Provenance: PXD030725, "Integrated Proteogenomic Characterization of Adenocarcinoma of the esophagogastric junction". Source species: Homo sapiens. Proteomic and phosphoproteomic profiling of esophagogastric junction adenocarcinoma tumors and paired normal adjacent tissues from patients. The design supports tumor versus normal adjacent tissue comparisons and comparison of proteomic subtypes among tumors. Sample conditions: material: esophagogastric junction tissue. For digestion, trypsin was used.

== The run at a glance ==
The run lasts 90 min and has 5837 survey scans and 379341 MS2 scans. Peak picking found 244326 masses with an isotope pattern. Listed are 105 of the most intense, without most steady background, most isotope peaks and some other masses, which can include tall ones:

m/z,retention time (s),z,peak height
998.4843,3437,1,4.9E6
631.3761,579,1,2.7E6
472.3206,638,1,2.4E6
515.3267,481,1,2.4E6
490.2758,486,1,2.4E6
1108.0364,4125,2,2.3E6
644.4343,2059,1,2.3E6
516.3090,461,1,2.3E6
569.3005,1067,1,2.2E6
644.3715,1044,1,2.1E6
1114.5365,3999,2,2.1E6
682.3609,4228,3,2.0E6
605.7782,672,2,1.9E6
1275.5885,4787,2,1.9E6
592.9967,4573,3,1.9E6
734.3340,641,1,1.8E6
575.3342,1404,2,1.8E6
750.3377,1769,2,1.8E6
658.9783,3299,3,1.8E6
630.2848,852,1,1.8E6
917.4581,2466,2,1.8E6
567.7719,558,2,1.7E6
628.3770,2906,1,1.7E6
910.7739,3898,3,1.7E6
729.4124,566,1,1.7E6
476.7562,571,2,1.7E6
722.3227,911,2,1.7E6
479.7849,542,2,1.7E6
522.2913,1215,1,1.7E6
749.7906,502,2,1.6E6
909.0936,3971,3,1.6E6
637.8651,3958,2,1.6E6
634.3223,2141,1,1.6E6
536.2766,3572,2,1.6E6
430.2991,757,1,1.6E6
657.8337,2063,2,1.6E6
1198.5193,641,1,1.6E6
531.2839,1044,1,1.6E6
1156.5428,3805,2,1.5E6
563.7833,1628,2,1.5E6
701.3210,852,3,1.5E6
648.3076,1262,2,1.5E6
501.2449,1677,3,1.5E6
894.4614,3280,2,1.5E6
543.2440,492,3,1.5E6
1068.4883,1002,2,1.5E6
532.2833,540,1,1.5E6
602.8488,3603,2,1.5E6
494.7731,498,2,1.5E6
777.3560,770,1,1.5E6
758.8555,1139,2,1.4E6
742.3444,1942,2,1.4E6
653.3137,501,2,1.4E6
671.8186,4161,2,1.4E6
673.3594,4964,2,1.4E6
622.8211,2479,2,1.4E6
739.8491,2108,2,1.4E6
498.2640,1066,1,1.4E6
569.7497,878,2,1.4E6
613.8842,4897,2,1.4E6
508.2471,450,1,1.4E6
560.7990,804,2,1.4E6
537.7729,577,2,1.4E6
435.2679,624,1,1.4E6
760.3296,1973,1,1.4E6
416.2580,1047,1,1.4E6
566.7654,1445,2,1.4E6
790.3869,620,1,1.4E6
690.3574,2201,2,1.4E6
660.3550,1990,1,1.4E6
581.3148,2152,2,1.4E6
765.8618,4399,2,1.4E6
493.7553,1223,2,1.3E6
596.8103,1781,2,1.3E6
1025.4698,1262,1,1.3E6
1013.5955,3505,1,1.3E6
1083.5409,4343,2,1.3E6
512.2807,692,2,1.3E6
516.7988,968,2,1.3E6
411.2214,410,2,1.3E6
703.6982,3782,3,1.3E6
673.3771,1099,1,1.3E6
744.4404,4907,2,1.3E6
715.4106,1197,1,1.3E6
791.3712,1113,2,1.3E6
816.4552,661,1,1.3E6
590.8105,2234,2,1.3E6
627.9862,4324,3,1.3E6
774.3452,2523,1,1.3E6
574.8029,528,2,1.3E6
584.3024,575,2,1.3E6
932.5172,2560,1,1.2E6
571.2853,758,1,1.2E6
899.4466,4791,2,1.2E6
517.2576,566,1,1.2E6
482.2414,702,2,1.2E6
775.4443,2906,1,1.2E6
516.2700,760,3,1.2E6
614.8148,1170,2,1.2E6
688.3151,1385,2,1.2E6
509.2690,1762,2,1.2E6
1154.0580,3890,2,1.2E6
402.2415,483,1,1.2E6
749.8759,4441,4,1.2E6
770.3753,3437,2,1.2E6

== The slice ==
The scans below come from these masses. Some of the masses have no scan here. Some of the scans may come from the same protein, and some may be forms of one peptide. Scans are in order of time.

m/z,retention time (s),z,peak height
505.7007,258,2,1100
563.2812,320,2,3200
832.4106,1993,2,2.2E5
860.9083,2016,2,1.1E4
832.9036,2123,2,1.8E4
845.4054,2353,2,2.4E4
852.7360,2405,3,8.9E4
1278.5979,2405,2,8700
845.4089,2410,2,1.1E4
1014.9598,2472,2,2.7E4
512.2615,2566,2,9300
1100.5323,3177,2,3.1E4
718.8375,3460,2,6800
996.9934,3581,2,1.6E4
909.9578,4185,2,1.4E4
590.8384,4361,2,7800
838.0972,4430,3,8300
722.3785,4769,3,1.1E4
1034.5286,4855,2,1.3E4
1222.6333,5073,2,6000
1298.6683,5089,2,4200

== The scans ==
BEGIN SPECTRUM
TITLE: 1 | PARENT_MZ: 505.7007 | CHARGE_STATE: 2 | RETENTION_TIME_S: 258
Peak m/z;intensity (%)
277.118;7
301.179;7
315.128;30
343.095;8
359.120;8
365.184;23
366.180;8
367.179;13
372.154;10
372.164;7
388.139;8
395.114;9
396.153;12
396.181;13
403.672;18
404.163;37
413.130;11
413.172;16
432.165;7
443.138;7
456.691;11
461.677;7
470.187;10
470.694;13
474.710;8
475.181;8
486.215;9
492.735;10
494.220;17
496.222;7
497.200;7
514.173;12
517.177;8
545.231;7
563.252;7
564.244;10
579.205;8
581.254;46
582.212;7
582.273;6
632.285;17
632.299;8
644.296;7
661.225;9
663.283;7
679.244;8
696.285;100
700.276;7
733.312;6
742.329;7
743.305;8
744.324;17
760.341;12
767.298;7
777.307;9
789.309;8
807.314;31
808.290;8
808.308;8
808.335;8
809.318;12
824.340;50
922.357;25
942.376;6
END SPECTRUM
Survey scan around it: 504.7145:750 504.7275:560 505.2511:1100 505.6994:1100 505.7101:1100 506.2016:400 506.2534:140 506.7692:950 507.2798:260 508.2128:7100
Annotation: y3 +AM[+15.9949]K at 365.184 | y4 +E at 494.220 | y5 +S at 581.254 | y6 +D at 696.285 | y7 +Q at 824.340 | y8++ +D at 470.187 | b3 +ADQ at 315.128 | b5 +DS at 517.177 | y2-NH3 at 277.118 | y5-H2O at 563.252 | y6-CH4SO at 632.285 | y6-NH3 at 679.244 | y7-CH4SO at 760.341 | y7-NH3 at 807.314 | y7-H2O++ at 403.672 | y7-NH3++ at 404.163 | y8-NH3 at 922.357 | y8-NH3++ at 461.677 | b4-NH3 at 413.130 | precursor-NH3++ at 497.200 | DQD internal at 359.120
Peptide call: ADQDSEAM[+15.9949]K - 99%
From: Talin-1 (TLN1, Q9Y490)

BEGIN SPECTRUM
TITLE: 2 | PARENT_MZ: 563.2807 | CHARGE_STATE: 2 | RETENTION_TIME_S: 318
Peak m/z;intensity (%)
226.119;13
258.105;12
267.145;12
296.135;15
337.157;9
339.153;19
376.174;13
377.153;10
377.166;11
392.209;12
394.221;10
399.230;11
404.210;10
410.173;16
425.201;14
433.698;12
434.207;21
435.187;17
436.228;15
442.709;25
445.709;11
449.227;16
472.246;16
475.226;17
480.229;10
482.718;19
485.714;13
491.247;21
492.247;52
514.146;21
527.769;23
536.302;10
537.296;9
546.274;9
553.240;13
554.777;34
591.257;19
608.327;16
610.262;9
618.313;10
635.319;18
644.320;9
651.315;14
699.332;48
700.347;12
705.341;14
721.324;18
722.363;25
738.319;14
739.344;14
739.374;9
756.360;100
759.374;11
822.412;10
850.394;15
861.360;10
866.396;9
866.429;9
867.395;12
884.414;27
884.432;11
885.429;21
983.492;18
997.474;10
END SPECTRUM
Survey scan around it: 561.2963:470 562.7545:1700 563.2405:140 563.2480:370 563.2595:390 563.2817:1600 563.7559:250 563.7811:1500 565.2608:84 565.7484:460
Annotation: y3 +QEK at 404.210 | y4 +S at 491.247 | y6 +HA at 699.332 | y7 +G at 756.360 | y8 +Q at 884.414 | y8++ at 442.709 | y9 +V at 983.492 | y9++ at 492.247 | y10++ +A at 527.769 | b7 at 635.319 | b8 +S at 722.363 | y7-NH3 at 739.344 | y8-H2O at 866.396 | y8-NH3 at 867.395 | y8-NH3++ at 434.207 | b6-H2O at 546.274 | b8-NH3 at 705.341 | precursor-NH3++ at 554.777 | QE internal at 258.105 | HAS internal at 296.135
Peptide call: AAVQGHASQEK - 99%
From: Talin-1 (TLN1, Q9Y490)

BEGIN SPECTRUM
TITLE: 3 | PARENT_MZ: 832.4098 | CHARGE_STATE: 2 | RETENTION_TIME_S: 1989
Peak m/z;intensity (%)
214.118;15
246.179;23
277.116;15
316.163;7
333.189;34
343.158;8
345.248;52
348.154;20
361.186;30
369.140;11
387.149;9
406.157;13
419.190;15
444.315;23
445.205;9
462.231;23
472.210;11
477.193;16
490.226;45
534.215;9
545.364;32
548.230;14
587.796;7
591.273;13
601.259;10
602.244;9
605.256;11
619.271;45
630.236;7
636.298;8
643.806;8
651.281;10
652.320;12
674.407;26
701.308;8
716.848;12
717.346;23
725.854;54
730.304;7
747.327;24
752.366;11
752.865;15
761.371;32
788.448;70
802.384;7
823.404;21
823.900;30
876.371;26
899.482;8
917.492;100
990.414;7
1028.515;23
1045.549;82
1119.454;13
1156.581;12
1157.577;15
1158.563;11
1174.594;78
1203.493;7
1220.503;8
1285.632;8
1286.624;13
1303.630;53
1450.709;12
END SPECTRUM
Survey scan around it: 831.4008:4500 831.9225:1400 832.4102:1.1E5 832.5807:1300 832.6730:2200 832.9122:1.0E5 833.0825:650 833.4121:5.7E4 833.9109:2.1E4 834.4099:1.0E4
Annotation: y2 +VK at 246.179 | y3 +V at 345.248 | y4 +V at 444.315 | y5 +T at 545.364 | y6 +E at 674.407 | y7 +N at 788.448 | y8 +E at 917.492 | y9 +Q at 1045.549 | y10 +E at 1174.594 | y10++ at 587.796 | y11 +E at 1303.630 | y11++ at 652.320 | y12 +F at 1450.709 | y12++ at 725.854 | y13++ +A at 761.371 | b3 +AAA at 214.118 | b4 +F at 361.186 | b5 +E at 490.226 | b6 +E at 619.271 | b7 +Q at 747.327 | b8 +E at 876.371 | b9 +N at 990.414 | b10 +E at 1119.454 | b11 +T at 1220.503 | y8-H2O at 899.482 | y9-NH3 at 1028.515 | y10-H2O at 1156.581 | y11-H2O at 1285.632 | y11-NH3++ at 643.806 | y12-H2O++ at 716.848 | y12-NH3++ at 717.346 | y13-H2O++ at 752.366 | y13-NH3++ at 752.865 | b6-H2O at 601.259 | b7-NH3 at 730.304 | a4 at 333.189 | a5 at 462.231 | a6 at 591.273 | precursor-H2O++ at 823.404 | precursor-NH3++ at 823.900 | FE internal at 277.116 | AFE internal at 348.154 | EEQ-H2O internal at 369.140 | EEQ internal at 387.149 | FEE internal at 406.157 | AAFE internal at 419.190 | AFEE internal at 477.193 | FEEQ internal at 534.215 | y10-H2O isotope at 1157.577
Peptide call: AAAFEEQENETVVVK - 99%
From: Talin-1 (TLN1, Q9Y490)

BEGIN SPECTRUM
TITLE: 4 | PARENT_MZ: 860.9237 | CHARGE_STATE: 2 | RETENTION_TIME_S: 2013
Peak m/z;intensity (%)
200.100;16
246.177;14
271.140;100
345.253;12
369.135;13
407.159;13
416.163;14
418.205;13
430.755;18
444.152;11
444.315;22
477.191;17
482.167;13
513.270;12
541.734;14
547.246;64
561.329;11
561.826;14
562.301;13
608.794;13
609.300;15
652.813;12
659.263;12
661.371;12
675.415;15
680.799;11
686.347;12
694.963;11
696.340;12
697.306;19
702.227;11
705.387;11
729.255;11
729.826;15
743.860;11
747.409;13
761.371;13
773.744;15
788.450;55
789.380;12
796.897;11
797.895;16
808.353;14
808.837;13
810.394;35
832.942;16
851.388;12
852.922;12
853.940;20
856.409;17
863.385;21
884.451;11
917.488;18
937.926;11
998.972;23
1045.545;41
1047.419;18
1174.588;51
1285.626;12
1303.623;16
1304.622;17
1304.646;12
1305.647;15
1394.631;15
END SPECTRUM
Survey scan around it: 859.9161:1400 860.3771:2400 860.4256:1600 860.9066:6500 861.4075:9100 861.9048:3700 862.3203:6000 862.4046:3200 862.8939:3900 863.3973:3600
Against scan 3, this peptide measures about 57.03 Da heavier. The peaks in common include scan 3's y3, y4, y7, y8, y9, y10, y11 and y13++. Moved by the same mass: that scan's b3 to 271.140, b4 to 418.205, b5 to 547.246, b9 to 1047.419.
Annotation: y2 +VK at 246.177 | y3 +V at 345.253 | y4 +V at 444.315 | y7 +NET at 788.450 | y8 +E at 917.488 | y9 +Q at 1045.545 | y10 +E at 1174.588 | y11 +E at 1303.623 | y13++ +AF at 761.371 | y14++ +A at 796.897 | b2 +[+57.0215]-AA at 200.100 | b3 +A at 271.140 | b4 +F at 418.205 | b5 +E at 547.246 | b9 at 1047.419 | y11-H2O at 1285.626 | AFEE internal at 477.191 | y11 isotope at 1304.622
Peptide call: [+57.0215]-AAAFEEQENETVVVK - 90%
From: Talin-1 (TLN1, Q9Y490)

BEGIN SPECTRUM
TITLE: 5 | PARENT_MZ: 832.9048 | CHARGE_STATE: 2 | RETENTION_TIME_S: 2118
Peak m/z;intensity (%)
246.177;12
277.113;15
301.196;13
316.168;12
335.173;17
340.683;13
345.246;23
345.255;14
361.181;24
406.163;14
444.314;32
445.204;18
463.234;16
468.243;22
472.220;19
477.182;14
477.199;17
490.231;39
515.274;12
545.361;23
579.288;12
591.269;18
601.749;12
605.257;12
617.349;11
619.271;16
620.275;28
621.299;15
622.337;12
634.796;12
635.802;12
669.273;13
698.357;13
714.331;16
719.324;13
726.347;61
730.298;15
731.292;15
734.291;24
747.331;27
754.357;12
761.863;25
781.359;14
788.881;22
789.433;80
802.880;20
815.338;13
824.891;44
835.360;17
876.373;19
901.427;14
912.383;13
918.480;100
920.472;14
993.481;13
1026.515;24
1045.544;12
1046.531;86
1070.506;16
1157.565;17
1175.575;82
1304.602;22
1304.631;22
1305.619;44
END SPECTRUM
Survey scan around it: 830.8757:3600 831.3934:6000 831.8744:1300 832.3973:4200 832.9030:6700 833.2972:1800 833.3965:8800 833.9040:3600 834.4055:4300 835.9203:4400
Against scan 3, this peptide measures about 0.99 Da heavier. Shared peaks include that scan's b5, b6, b7, b8, y2, y3, y4 and y5. Shifted by that mass: that scan's y7 to 789.433, y8 to 918.480, y9 to 1046.531, y10 to 1175.575, y11 to 1304.631.
Annotation: y2 +VK at 246.177 | y3 +V at 345.246 | y4 +V at 444.314 | y5 +T at 545.361 | y7 +N[+0.9840]E at 789.433 | y8 +E at 918.480 | y9 +Q at 1046.531 | y10 +E at 1175.575 | y11 +E at 1304.631 | y12++ +F at 726.347 | y13++ +A at 761.863 | b4 at 361.181 | b5 +E at 490.231 | b6 +E at 619.271 | b7 +Q at 747.331 | b8 +E at 876.373 | y10-H2O at 1157.565 | y10-H2O++ at 579.288 | y14-NH3++ at 788.881 | b5-H2O at 472.220 | b7-NH3 at 730.298 | AFEE internal at 477.199
Peptide call: AAAFEEQEN[+0.9840]ETVVVK - 95%
From: Talin-1 (TLN1, Q9Y490)

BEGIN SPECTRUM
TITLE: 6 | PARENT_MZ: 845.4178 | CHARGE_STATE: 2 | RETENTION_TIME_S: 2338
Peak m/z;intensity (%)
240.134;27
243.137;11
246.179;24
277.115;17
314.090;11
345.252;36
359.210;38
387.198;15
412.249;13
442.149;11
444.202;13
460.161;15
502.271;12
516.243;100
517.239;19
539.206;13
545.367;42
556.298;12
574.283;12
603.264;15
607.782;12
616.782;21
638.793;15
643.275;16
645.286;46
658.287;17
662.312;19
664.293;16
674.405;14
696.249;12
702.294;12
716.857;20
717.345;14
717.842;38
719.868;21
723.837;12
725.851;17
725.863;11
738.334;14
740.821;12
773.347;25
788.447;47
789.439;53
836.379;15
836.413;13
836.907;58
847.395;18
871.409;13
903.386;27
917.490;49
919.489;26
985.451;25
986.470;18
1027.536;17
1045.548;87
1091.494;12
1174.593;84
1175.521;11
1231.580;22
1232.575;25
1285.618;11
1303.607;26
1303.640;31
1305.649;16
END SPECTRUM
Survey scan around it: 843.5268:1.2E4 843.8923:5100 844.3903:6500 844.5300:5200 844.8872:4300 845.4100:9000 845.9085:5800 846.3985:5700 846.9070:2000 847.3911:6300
Relative to scan 3, the neutral mass is about 26.02 Da heavier. Shared peaks include scan 3's y5, y6, y7, y8, y9, y10, y11 and y12++. Moved by the same mass: that scan's b3 to 240.134, b4 to 387.198, b5 to 516.243, b6 to 645.286, b7 to 773.347.
Annotation: y2 +VK at 246.179 | y3 +V at 345.252 | y5 +TV at 545.367 | y6 +E at 674.405 | y7 +N at 788.447 | y8 +E at 917.490 | y9 +Q at 1045.548 | y10 +E at 1174.593 | y11 +E at 1303.640 | y12++ +F at 725.851 | b3 +[+26.0157]-AAA at 240.134 | b4 +F at 387.198 | b5 +E at 516.243 | b6 +E at 645.286 | b7 +Q at 773.347 | y9-H2O at 1027.536 | y11-H2O at 1285.618 | y12-H2O++ at 716.857 | y12-NH3++ at 717.345 | precursor-H2O++ at 836.413 | precursor-NH3++ at 836.907 | FE internal at 277.115
Peptide call: [+26.0157]-AAAFEEQENETVVVK - 90%
From: Talin-1 (TLN1, Q9Y490)

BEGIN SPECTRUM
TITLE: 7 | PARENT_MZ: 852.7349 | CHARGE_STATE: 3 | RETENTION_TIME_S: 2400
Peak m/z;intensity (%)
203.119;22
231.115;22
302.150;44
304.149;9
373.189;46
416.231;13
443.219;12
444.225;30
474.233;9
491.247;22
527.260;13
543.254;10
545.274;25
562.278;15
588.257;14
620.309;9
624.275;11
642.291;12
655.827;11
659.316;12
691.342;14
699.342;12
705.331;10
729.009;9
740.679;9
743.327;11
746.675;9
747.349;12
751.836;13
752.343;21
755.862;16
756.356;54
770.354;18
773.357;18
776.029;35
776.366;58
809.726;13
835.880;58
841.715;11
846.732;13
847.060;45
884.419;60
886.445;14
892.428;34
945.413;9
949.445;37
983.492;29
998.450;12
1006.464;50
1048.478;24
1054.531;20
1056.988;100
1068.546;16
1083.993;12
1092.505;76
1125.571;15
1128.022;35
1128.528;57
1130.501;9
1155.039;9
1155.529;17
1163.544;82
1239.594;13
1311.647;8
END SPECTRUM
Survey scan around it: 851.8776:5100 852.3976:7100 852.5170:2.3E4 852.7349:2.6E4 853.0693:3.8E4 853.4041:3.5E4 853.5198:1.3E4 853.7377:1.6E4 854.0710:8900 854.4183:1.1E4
Compared with scan 2, this peptide measures about 1430.64 Da heavier. Recurring here: that scan's y4, y6, y7, y8 and y9.
Annotation: y4 at 491.247 | y5 +A at 562.278 | y6 +H at 699.342 | y7 +G at 756.356 | y8 +Q at 884.419 | y9 +V at 983.492 | y10 +A at 1054.531 | y11 +A at 1125.571 | y12 +N at 1239.594 | y12++ at 620.309 | y13++ +A at 655.827 | y14++ +A at 691.342 | y15++ +E at 755.862 | y16++ +C[+57.0215] at 835.880 | y17++ +L at 892.428 | y18++ +N at 949.445 | y19++ +N at 1006.464 | y20++ +T at 1056.988 | y21++ +A at 1092.505 | y22++ +A at 1128.022 | y23++ +A at 1163.544 | y23+++ at 776.029 | b2 +MV at 231.115 | b3 +A at 302.150 | b4 +A at 373.189 | b5 +A at 444.225 | b6 +T at 545.274 | b7 +N at 659.316 | b8 +N at 773.357 | b9 +L at 886.445 | y15-NH3++ at 747.349 | y20-NH3++ at 1048.478 | y21-NH3++ at 1083.993 | y23-NH3++ at 1155.039 | b6-H2O at 527.260 | b7-NH3 at 642.291 | a2 at 203.119 | a5 at 416.231 | precursor-H2O+++ at 846.732 | precursor-NH3+++ at 847.060 | y23+++ isotope at 776.366 | y22++ isotope at 1128.528
Peptide call: MVAAATNNLC[+57.0215]EAANAAVQGHASQEK - 99%
From: Talin-1 (TLN1, Q9Y490)

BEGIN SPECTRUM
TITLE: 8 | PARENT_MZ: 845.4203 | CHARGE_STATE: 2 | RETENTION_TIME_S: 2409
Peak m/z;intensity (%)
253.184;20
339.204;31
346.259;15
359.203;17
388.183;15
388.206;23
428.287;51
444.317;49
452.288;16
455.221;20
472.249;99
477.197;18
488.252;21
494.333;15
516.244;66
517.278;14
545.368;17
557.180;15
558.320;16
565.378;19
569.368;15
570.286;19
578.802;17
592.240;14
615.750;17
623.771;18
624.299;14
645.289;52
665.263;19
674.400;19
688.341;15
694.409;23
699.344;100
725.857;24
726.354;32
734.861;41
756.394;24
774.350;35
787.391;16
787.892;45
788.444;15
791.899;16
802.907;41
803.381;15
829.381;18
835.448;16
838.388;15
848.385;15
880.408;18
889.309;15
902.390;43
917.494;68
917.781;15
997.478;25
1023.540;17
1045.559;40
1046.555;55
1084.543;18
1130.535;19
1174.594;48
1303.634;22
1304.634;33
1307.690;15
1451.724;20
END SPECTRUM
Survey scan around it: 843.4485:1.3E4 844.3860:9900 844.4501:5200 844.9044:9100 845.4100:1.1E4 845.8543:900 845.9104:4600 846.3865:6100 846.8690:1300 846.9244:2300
Same precursor as scan 6. The peaks in common include scan 6's y5, y6, y7, y8, y9, y10, y11 and y12++.
Annotation: y4 at 444.317 | y5 +T at 545.368 | y6 +E at 674.400 | y7 +N at 788.444 | y8 +E at 917.494 | y9 +Q at 1045.559 | y10 +E at 1174.594 | y11 +E at 1303.634 | y12++ +F at 725.857 | b5 at 516.244 | b6 +E at 645.289 | b8 +QE at 902.390 | y10-H2O++ at 578.802 | y14-H2O++ at 787.892 | a5 at 488.252 | AFEE internal at 477.197 | y12++ isotope at 726.354 | y11 isotope at 1304.634
Peptide call: [+26.0157]-AAAFEEQENETVVVK - 80%
From: Talin-1 (TLN1, Q9Y490), if the peptide is right

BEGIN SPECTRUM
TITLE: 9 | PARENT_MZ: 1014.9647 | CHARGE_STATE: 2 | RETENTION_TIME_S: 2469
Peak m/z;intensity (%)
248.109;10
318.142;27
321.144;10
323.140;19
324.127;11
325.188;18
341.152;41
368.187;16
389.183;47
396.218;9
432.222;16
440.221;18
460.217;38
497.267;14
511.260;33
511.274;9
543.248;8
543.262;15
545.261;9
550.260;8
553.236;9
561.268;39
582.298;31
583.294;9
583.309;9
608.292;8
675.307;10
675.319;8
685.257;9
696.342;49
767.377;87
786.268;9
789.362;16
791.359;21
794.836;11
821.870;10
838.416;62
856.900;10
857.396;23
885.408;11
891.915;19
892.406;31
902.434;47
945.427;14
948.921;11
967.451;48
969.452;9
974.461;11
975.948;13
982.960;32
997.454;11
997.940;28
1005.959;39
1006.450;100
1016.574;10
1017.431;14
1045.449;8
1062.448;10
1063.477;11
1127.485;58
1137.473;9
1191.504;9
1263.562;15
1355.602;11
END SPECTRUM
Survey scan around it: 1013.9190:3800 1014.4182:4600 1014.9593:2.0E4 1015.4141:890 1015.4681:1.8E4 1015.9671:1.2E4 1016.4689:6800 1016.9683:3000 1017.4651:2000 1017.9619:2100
Annotation: y3 +QGH at 341.152 | y4 +V at 440.221 | y5 +A at 511.260 | y6 +A at 582.298 | y7 +N at 696.342 | y8 +A at 767.377 | y9 +A at 838.416 | y10 +E at 967.451 | y11 +C[+57.0215] at 1127.485 | y18++ at 891.915 | b3 +M[+15.9949]VA at 318.142 | b4 +A at 389.183 | b5 +A at 460.217 | b6 +T at 561.268 | b7 +N at 675.307 | b8 +N at 789.362 | b9 +L at 902.434 | b10 +C[+57.0215] at 1062.448 | b11 +E at 1191.504 | y3-NH3 at 324.127 | b4-CH4SO at 325.188 | b6-CH4SO at 497.267 | b6-H2O at 543.262 | b9-NH3 at 885.408 | b10-NH3 at 1045.449 | a5 at 432.222 | precursor-CH4SO++ at 982.960 | precursor-H2O++ at 1005.959 | precursor-NH3++ at 1006.450
Peptide call: M[+15.9949]VAAATNNLC[+57.0215]EAANAAVQGH - 99%
From: Talin-1 (TLN1, Q9Y490)

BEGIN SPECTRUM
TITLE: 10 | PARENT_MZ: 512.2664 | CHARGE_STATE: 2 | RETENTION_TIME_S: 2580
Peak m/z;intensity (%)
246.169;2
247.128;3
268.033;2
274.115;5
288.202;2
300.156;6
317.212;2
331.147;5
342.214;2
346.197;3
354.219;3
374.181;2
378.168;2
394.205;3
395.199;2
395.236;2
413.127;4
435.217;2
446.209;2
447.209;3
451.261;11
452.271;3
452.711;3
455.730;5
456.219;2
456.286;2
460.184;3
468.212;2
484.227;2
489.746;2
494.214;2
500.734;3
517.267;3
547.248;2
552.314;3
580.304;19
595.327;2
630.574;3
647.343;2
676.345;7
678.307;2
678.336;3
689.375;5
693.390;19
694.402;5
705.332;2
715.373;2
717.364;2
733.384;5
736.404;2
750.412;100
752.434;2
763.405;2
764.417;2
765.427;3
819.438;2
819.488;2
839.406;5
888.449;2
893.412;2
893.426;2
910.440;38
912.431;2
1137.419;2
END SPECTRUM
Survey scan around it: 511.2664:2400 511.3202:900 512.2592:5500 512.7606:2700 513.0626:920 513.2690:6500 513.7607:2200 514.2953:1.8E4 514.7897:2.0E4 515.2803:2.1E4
Annotation: y2 +IR at 288.202 | y3 +Y at 451.261 | y4 +E at 580.304 | y5 +L at 693.390 | y6 +G at 750.412 | y7 +C[+57.0215] at 910.440 | y7++ at 455.730 | b3 +LC[+57.0215]G at 331.147 | y6-NH3 at 733.384 | y7-NH3 at 893.412 | y7-NH3++ at 447.209 | GLE internal at 300.156 | C[+57.0215]GLE internal at 460.184
Peptide call: LC[+57.0215]GLEYIR - 99%
From: Insulin-like peptide INSL5 (INSL5, Q9Y5Q6)

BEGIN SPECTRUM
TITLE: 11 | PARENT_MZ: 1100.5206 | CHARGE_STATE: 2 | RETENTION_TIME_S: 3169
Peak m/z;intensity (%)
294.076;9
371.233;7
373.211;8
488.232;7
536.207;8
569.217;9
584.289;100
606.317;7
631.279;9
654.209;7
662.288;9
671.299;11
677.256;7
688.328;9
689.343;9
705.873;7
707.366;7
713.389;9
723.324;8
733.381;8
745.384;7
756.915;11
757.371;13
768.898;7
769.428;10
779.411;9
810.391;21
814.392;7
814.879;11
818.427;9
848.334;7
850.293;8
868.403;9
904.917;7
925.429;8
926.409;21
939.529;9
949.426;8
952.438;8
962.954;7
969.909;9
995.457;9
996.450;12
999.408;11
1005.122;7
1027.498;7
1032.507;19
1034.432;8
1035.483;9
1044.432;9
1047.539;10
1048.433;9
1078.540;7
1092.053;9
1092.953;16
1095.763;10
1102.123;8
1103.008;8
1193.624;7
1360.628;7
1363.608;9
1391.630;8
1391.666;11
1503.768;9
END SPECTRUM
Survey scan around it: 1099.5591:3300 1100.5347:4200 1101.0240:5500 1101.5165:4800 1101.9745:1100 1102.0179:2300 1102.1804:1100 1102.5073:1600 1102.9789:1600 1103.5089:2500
Annotation: y5 at 584.289 | y7 +PE at 810.391 | y8 +D at 925.429 | y9 +A at 996.450 | b3 +KEI at 371.233 | b7 at 757.371 | b9 +QF at 1032.507 | b8-NH3 at 868.403
Peptide call: KEIEDAAQFATADPEPPLEE - 90%
From: Pyruvate dehydrogenase E1 component subunit alpha, somatic form, mitochondrial (PDHA1, P08559)

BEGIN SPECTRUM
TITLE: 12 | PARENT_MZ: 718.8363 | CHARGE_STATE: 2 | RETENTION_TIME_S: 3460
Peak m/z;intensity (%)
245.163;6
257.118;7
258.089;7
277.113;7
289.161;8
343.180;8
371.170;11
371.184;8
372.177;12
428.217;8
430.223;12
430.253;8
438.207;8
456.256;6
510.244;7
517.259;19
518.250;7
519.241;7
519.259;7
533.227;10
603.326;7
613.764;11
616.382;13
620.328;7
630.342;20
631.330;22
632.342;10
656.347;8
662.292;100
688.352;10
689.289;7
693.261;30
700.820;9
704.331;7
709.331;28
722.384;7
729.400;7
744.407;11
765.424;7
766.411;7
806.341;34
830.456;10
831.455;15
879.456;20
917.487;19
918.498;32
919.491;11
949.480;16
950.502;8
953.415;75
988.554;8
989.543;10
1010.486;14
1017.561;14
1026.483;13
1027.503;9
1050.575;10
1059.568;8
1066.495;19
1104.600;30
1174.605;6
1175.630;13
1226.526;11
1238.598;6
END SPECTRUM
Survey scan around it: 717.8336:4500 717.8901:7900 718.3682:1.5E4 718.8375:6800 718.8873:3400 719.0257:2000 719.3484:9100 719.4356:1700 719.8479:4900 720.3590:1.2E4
Annotation: y2 +NR at 289.161 | y4 +EN[+0.9840] at 533.227 | y5 +C[+57.0215] at 693.261 | y6 +I at 806.341 | y7 +F at 953.415 | y8 +I at 1066.495 | y9 +C[+57.0215] at 1226.526 | y9++ at 613.764 | y10++ +P at 662.292 | b3 +LPC[+57.0215] at 371.170 | b5 +IF at 631.330 | b6 +I at 744.407 | a3 at 343.180 | a5 at 603.326
Peptide call: LPC[+57.0215]IFIC[+57.0215]EN[+0.9840]NR - 85%; alternatively LPC[+57.0215]IFIC[+57.0215]ENN[+0.9840]R - 10%
From: Pyruvate dehydrogenase E1 component subunit alpha, somatic form, mitochondrial (PDHA1, P08559)

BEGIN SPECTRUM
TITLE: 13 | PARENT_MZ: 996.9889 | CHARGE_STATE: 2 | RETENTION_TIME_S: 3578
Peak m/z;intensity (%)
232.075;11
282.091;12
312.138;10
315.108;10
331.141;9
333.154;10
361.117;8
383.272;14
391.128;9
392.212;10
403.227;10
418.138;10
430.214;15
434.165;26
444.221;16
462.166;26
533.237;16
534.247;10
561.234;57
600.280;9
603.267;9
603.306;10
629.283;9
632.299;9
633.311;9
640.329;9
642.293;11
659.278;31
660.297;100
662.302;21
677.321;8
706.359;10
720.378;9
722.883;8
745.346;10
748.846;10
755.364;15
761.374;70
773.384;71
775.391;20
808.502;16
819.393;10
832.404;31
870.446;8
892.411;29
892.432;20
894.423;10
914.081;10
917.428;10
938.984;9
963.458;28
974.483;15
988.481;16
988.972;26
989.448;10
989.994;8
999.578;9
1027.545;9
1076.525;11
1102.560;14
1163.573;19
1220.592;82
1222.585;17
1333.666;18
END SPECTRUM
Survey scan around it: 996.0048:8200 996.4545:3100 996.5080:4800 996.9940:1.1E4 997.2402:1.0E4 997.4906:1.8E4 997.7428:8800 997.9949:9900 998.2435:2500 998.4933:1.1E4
Annotation: y5 at 603.306 | y7 +GT at 761.374 | y8 +M at 892.411 | y9 +A at 963.458 | y10 +L at 1076.525 | y11 +S at 1163.573 | y12 +G at 1220.592 | y13 +L at 1333.666 | b3 +TEC[+57.0215] at 391.128 | b4 +A at 462.166 | b5 +V at 561.234 | b6 +V at 660.297 | b7 +L at 773.384 | b9 +GS at 917.428 | b6-H2O at 642.293 | b7-H2O at 755.364 | a5 at 533.237 | precursor-NH3++ at 988.481 | C[+57.0215]A internal at 232.075 | C[+57.0215]AV internal at 331.141 | EC[+57.0215]A internal at 361.117
Peptide call: TEC[+57.0215]AVVLGSLAMGTENNVK - 99%
From: Armadillo repeat-containing protein 8 (ARMC8, Q8IUR7)

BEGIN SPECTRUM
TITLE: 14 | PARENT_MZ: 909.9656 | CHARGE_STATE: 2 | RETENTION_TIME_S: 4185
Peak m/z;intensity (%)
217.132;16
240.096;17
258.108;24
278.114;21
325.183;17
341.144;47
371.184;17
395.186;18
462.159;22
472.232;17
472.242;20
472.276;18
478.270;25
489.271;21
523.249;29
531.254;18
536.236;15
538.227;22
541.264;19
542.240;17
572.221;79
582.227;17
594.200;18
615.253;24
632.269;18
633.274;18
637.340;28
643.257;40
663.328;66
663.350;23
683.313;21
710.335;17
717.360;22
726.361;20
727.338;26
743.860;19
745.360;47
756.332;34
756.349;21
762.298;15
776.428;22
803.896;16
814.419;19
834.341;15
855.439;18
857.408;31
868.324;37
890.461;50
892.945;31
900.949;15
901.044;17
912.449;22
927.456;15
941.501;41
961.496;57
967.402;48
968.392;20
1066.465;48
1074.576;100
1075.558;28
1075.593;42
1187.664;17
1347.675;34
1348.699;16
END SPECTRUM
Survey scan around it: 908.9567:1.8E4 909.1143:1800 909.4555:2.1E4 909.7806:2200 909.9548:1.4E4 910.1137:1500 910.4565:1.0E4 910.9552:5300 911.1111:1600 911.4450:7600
Annotation: y7 at 663.328 | y8 +I at 776.428 | y9 +N at 890.461 | y10 +A at 961.496 | y11 +L at 1074.576 | y12 +I at 1187.664 | y13 +C[+57.0215] at 1347.675 | b2 +EQ at 258.108 | b4 +TL at 472.242 | b5 +C[+57.0215] at 632.269 | b6 +I at 745.360 | b2-H2O at 240.096 | b3-H2O at 341.144 | b5-NH3 at 615.253 | b6-H2O at 727.338 | b8-NH3 at 912.449 | a6 at 717.360 | precursor-H2O++ at 900.949
Peptide call: EQTLC[+57.0215]ILANIADGTTAK - 99%
From: Armadillo repeat-containing protein 8 (ARMC8, Q8IUR7)

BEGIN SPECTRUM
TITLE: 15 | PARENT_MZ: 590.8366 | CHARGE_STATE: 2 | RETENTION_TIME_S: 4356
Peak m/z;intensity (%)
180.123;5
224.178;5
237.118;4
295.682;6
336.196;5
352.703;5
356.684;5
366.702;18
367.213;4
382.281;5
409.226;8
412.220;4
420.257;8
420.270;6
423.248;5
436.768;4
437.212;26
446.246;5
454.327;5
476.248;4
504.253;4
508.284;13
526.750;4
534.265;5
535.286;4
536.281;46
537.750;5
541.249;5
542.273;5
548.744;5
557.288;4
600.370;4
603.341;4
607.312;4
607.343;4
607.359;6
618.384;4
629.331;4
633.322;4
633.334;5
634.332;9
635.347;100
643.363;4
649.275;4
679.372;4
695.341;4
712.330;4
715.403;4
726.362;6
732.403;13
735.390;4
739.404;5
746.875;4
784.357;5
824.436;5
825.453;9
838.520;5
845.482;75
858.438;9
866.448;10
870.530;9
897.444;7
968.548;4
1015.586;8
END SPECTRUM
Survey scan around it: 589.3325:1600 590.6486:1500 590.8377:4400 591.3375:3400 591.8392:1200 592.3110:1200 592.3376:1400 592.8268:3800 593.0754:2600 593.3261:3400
Annotation: y3 +VAF at 336.196 | b4 at 437.212 | b5 +V at 536.281 | b6 +V at 635.347 | b7 +P at 732.403 | b7++ at 366.702 | b8 +I at 845.482 | b8++ at 423.248 | b10 +VA at 1015.586 | a5 at 508.284
Peptide call: AEHVVVPIVAF - 98%
From: MORC family CW-type zinc finger protein 3 (MORC3, Q14149)

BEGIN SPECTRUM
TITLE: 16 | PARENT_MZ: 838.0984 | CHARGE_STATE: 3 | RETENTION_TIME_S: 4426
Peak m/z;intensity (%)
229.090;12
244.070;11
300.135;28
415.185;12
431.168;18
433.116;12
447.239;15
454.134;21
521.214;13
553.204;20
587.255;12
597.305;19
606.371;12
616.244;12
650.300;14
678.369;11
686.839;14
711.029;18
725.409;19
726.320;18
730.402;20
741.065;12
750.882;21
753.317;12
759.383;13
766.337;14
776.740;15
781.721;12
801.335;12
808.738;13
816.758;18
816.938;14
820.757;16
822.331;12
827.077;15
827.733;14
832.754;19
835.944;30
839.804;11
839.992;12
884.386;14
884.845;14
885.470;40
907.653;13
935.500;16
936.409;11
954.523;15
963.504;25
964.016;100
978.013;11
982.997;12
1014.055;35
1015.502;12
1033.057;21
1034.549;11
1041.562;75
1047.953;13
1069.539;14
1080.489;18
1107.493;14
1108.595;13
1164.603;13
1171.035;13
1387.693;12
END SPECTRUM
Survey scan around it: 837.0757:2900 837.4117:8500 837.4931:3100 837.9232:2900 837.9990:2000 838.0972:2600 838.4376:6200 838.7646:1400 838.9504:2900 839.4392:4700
Annotation: y11 at 1387.693 | y12++ +I at 750.882 | y14++ +GI at 835.944 | y15++ +V at 885.470 | y17++ +GV at 963.504 | y19++ +GV at 1041.562 | b3 +ANN at 300.135 | b4 +M at 431.168 | b6 +GV at 587.255 | y17-H2O++ at 954.523 | y19-NH3++ at 1033.057 | b8-NH3 at 726.320 | b12-NH3 at 1108.595
Peptide call: ANNMGVGVVGIIEC[+57.0215]NFLKPTHNK - 90%
From: MORC family CW-type zinc finger protein 3 (MORC3, Q14149)

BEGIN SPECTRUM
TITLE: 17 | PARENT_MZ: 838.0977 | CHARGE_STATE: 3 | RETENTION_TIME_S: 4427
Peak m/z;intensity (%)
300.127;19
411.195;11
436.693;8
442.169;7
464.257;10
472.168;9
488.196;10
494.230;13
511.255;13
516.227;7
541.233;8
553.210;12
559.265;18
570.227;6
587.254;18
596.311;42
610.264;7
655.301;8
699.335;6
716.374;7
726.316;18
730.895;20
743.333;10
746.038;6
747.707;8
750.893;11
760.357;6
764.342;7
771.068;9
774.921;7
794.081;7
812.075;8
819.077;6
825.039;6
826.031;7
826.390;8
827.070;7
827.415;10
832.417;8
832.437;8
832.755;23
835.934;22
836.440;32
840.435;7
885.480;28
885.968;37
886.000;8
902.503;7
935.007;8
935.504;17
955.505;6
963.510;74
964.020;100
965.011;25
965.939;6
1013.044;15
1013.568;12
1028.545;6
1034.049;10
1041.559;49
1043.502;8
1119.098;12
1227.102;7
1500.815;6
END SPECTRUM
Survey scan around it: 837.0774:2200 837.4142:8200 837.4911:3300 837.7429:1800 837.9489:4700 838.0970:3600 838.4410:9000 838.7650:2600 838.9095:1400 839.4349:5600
Same precursor as scan 16 and at about the same time. The peaks in common include that scan's b3, b6, y12++, y14++, y15++, y17++ and y19++.
Annotation: y5 at 596.311 | y12++ at 750.893 | y14++ +GI at 835.934 | y15++ +V at 885.480 | y16++ +V at 935.007 | y17++ +G at 963.510 | y18++ +V at 1013.044 | y19++ +G at 1041.559 | b3 +ANN at 300.127 | b5 +MG at 488.196 | b6 +V at 587.254 | y14-NH3++ at 827.415 | b6-NH3 at 570.227 | b8-NH3 at 726.316 | a6 at 559.265 | precursor-NH3+++ at 832.417 | KPTH internal at 464.257 | precursor-NH3+++ isotope at 832.755 | y14++ isotope at 836.440 | y16++ isotope at 935.504 | y17++ isotope at 964.020
Peptide call: ANNMGVGVVGIIEC[+57.0215]NFLKPTHNK - 90%
From: MORC family CW-type zinc finger protein 3 (MORC3, Q14149)

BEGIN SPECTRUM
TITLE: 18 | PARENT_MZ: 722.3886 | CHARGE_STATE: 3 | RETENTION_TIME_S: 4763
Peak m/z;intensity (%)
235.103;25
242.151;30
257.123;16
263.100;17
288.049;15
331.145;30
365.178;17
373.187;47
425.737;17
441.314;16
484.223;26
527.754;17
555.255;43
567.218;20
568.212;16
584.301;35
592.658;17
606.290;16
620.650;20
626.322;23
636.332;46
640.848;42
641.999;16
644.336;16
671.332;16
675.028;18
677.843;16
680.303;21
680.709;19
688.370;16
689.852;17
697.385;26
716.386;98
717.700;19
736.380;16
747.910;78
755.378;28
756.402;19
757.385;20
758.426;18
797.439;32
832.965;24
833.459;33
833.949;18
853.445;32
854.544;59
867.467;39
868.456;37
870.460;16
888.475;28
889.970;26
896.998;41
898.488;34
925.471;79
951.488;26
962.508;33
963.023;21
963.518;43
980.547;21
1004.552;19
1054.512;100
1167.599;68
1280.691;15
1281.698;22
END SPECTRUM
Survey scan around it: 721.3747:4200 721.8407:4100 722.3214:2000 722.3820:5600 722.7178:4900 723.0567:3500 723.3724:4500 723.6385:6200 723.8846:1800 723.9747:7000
Annotation: y7 at 868.456 | y8 +G at 925.471 | y9 +E at 1054.512 | y9++ at 527.754 | y10 +L at 1167.599 | y10++ at 584.301 | y11 +I at 1280.691 | y11++ at 640.848 | y12++ +L at 697.385 | y13++ +T at 747.910 | y14++ +V at 797.439 | y15++ +A at 832.965 | y16++ +Q at 896.998 | y17++ +M at 962.508 | b2 +QI at 242.151 | b3 +M at 373.187 | y12-H2O++ at 688.370 | y16-NH3++ at 888.475 | b4-NH3 at 484.223 | b5-NH3 at 555.255 | b7-NH3 at 755.378 | b8-H2O at 867.467 | b9-H2O at 980.547 | b17-H2O++ at 951.488 | precursor-H2O+++ at 716.386 | MQA internal at 331.145 | y15++ isotope at 833.459 | y11 isotope at 1281.698
Peptide call: QIMQAVTLILEGEHNIEVK - 99%
From: Armadillo repeat-containing protein 8 (ARMC8, Q8IUR7)

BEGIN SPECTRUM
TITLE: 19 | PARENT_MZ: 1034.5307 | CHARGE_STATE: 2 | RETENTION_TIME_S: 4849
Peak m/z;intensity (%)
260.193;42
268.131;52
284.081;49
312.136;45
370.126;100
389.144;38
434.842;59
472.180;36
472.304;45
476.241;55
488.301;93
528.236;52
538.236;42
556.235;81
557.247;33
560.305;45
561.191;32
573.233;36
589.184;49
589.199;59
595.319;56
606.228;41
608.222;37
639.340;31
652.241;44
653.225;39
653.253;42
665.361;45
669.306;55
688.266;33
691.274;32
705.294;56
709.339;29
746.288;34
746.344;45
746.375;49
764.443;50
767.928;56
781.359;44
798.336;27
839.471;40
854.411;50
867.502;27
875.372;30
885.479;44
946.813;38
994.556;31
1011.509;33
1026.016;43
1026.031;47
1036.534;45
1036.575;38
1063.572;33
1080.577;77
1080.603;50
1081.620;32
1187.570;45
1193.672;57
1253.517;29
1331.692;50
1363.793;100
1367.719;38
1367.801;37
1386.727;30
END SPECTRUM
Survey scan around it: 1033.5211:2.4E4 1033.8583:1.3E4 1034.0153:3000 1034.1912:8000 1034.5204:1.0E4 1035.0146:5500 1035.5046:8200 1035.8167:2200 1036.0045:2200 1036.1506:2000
Annotation: y2 +IK at 260.193 | y4 +EV at 488.301 | y6 +YL at 764.443 | y9 +SQT at 1080.603 | y10 +L at 1193.672 | y12 +GL at 1363.793 | b6 at 606.228 | b7 +V at 705.294 | y9-NH3 at 1063.572 | b6-NH3 at 589.199 | b7-NH3 at 688.266 | precursor-NH3++ at 1026.016
Peptide call: NGESMSVGLLSQTYLEVIK - 90%
From: MORC family CW-type zinc finger protein 3 (MORC3, Q14149)

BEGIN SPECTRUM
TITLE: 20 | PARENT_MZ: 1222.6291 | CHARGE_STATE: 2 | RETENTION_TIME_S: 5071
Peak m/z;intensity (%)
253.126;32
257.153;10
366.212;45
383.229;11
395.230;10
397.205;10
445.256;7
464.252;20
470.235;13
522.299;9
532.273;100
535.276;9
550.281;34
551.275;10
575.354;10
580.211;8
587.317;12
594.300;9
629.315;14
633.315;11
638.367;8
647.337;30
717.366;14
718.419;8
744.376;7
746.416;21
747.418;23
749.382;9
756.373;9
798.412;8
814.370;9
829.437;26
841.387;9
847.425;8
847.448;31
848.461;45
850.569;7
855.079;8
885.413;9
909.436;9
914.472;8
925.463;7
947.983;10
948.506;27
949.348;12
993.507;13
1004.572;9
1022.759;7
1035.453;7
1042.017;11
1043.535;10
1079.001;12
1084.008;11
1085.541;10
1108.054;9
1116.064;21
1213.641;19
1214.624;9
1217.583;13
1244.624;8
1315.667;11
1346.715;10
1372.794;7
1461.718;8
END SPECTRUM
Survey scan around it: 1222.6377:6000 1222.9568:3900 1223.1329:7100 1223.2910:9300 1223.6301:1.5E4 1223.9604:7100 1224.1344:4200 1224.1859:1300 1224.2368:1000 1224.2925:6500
Annotation: y2 +PH at 253.126 | y3 +I at 366.212 | y17++ at 947.983 | y19++ +TS at 1042.017 | b5 at 550.281 | b6 +P at 647.337 | b7 +V at 746.416 | b8 +T at 847.448 | b12 at 1315.667 | b5-H2O at 532.273 | b6-H2O at 629.315 | b8-H2O at 829.437 | precursor-H2O++ at 1213.641
Peptide call: TIFTSPVTPEELLYTDATVIPH - 80%
From: Armadillo repeat-containing protein 8 (ARMC8, Q8IUR7), if the peptide is right

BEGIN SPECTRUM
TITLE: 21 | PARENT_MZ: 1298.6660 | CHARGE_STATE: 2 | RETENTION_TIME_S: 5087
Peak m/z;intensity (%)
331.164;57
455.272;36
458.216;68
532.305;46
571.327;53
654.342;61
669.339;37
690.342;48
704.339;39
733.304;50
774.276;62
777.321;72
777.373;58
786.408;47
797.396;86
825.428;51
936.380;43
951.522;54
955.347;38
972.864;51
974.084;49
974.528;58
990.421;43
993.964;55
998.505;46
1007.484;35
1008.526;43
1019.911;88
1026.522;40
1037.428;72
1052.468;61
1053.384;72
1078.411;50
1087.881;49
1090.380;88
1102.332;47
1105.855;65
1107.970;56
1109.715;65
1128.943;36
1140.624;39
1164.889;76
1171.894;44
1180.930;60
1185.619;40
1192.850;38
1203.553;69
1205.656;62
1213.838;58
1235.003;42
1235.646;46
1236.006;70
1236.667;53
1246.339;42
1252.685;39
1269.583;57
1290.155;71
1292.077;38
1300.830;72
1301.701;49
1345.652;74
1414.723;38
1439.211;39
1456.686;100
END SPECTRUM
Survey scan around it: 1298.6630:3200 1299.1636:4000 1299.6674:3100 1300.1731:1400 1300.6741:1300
Annotation: y7 at 786.408 | y11 at 1185.619 | y12 +C[+57.0215] at 1345.652 | b6 at 669.339 | b8 +GA at 797.396 | precursor-NH3++ at 1290.155
Peptide call: EPILESGAVELLC[+57.0215]GLTQSENPALR - 55%
From: Armadillo repeat-containing protein 8 (ARMC8, Q8IUR7), if the peptide is right

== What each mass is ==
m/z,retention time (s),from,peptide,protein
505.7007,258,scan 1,ADQDSEAM[+15.9949]K,TLN1
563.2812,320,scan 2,AAVQGHASQEK,TLN1
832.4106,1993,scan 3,AAAFEEQENETVVVK,TLN1
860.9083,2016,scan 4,[+57.0215]-AAAFEEQENETVVVK,TLN1
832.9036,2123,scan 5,AAAFEEQEN[+0.9840]ETVVVK,TLN1
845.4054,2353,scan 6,[+26.0157]-AAAFEEQENETVVVK,TLN1
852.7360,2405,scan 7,MVAAATNNLC[+57.0215]EAANAAVQGHASQEK,TLN1
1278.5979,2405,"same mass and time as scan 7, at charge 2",MVAAATNNLC[+57.0215]EAANAAVQGHASQEK,TLN1
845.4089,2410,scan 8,[+26.0157]-AAAFEEQENETVVVK (uncertain),"TLN1, if the peptide is right"
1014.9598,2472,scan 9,M[+15.9949]VAAATNNLC[+57.0215]EAANAAVQGH,TLN1
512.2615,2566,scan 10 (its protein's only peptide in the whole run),LC[+57.0215]GLEYIR,INSL5 (rests on one peptide)
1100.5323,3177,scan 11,KEIEDAAQFATADPEPPLEE,PDHA1
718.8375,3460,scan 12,LPC[+57.0215]IFIC[+57.0215]EN[+0.9840]NR (site uncertain),PDHA1
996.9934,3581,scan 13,TEC[+57.0215]AVVLGSLAMGTENNVK,ARMC8
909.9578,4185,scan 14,EQTLC[+57.0215]ILANIADGTTAK,ARMC8
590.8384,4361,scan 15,AEHVVVPIVAF,MORC3
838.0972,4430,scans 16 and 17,ANNMGVGVVGIIEC[+57.0215]NFLKPTHNK,MORC3
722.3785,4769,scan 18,QIMQAVTLILEGEHNIEVK,ARMC8
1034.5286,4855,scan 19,NGESMSVGLLSQTYLEVIK,MORC3
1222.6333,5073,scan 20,TIFTSPVTPEELLYTDATVIPH (uncertain),"ARMC8, if the peptide is right"
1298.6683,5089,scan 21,EPILESGAVELLC[+57.0215]GLTQSENPALR (uncertain),"ARMC8, if the peptide is right"

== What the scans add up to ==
- Scans 1, 2, 3, 4, 5, 6, 7 and 9: 5 peptides of Talin-1 (TLN1, Q9Y490). These scans cover residues 2399-2423, 2446-2454 and 2477-2491 of its 2541 residues. Scan 8 may belong here too.
- Scans 11 and 12: 2 peptides of Pyruvate dehydrogenase E1 component subunit alpha, somatic form, mitochondrial (PDHA1, P08559). These scans cover residues 216-226 and 344-363 of its 390 residues.
- Scans 13, 14 and 18: 3 peptides of Armadillo repeat-containing protein 8 (ARMC8, Q8IUR7). These scans cover residues 81-99 and 555-590 of its 673 residues. Scans 20 and 21 may belong here too.
- Scans 15, 16, 17 and 19: 3 peptides of MORC family CW-type zinc finger protein 3 (MORC3, Q14149). These scans cover residues 121-150 and 336-358 of its 939 residues.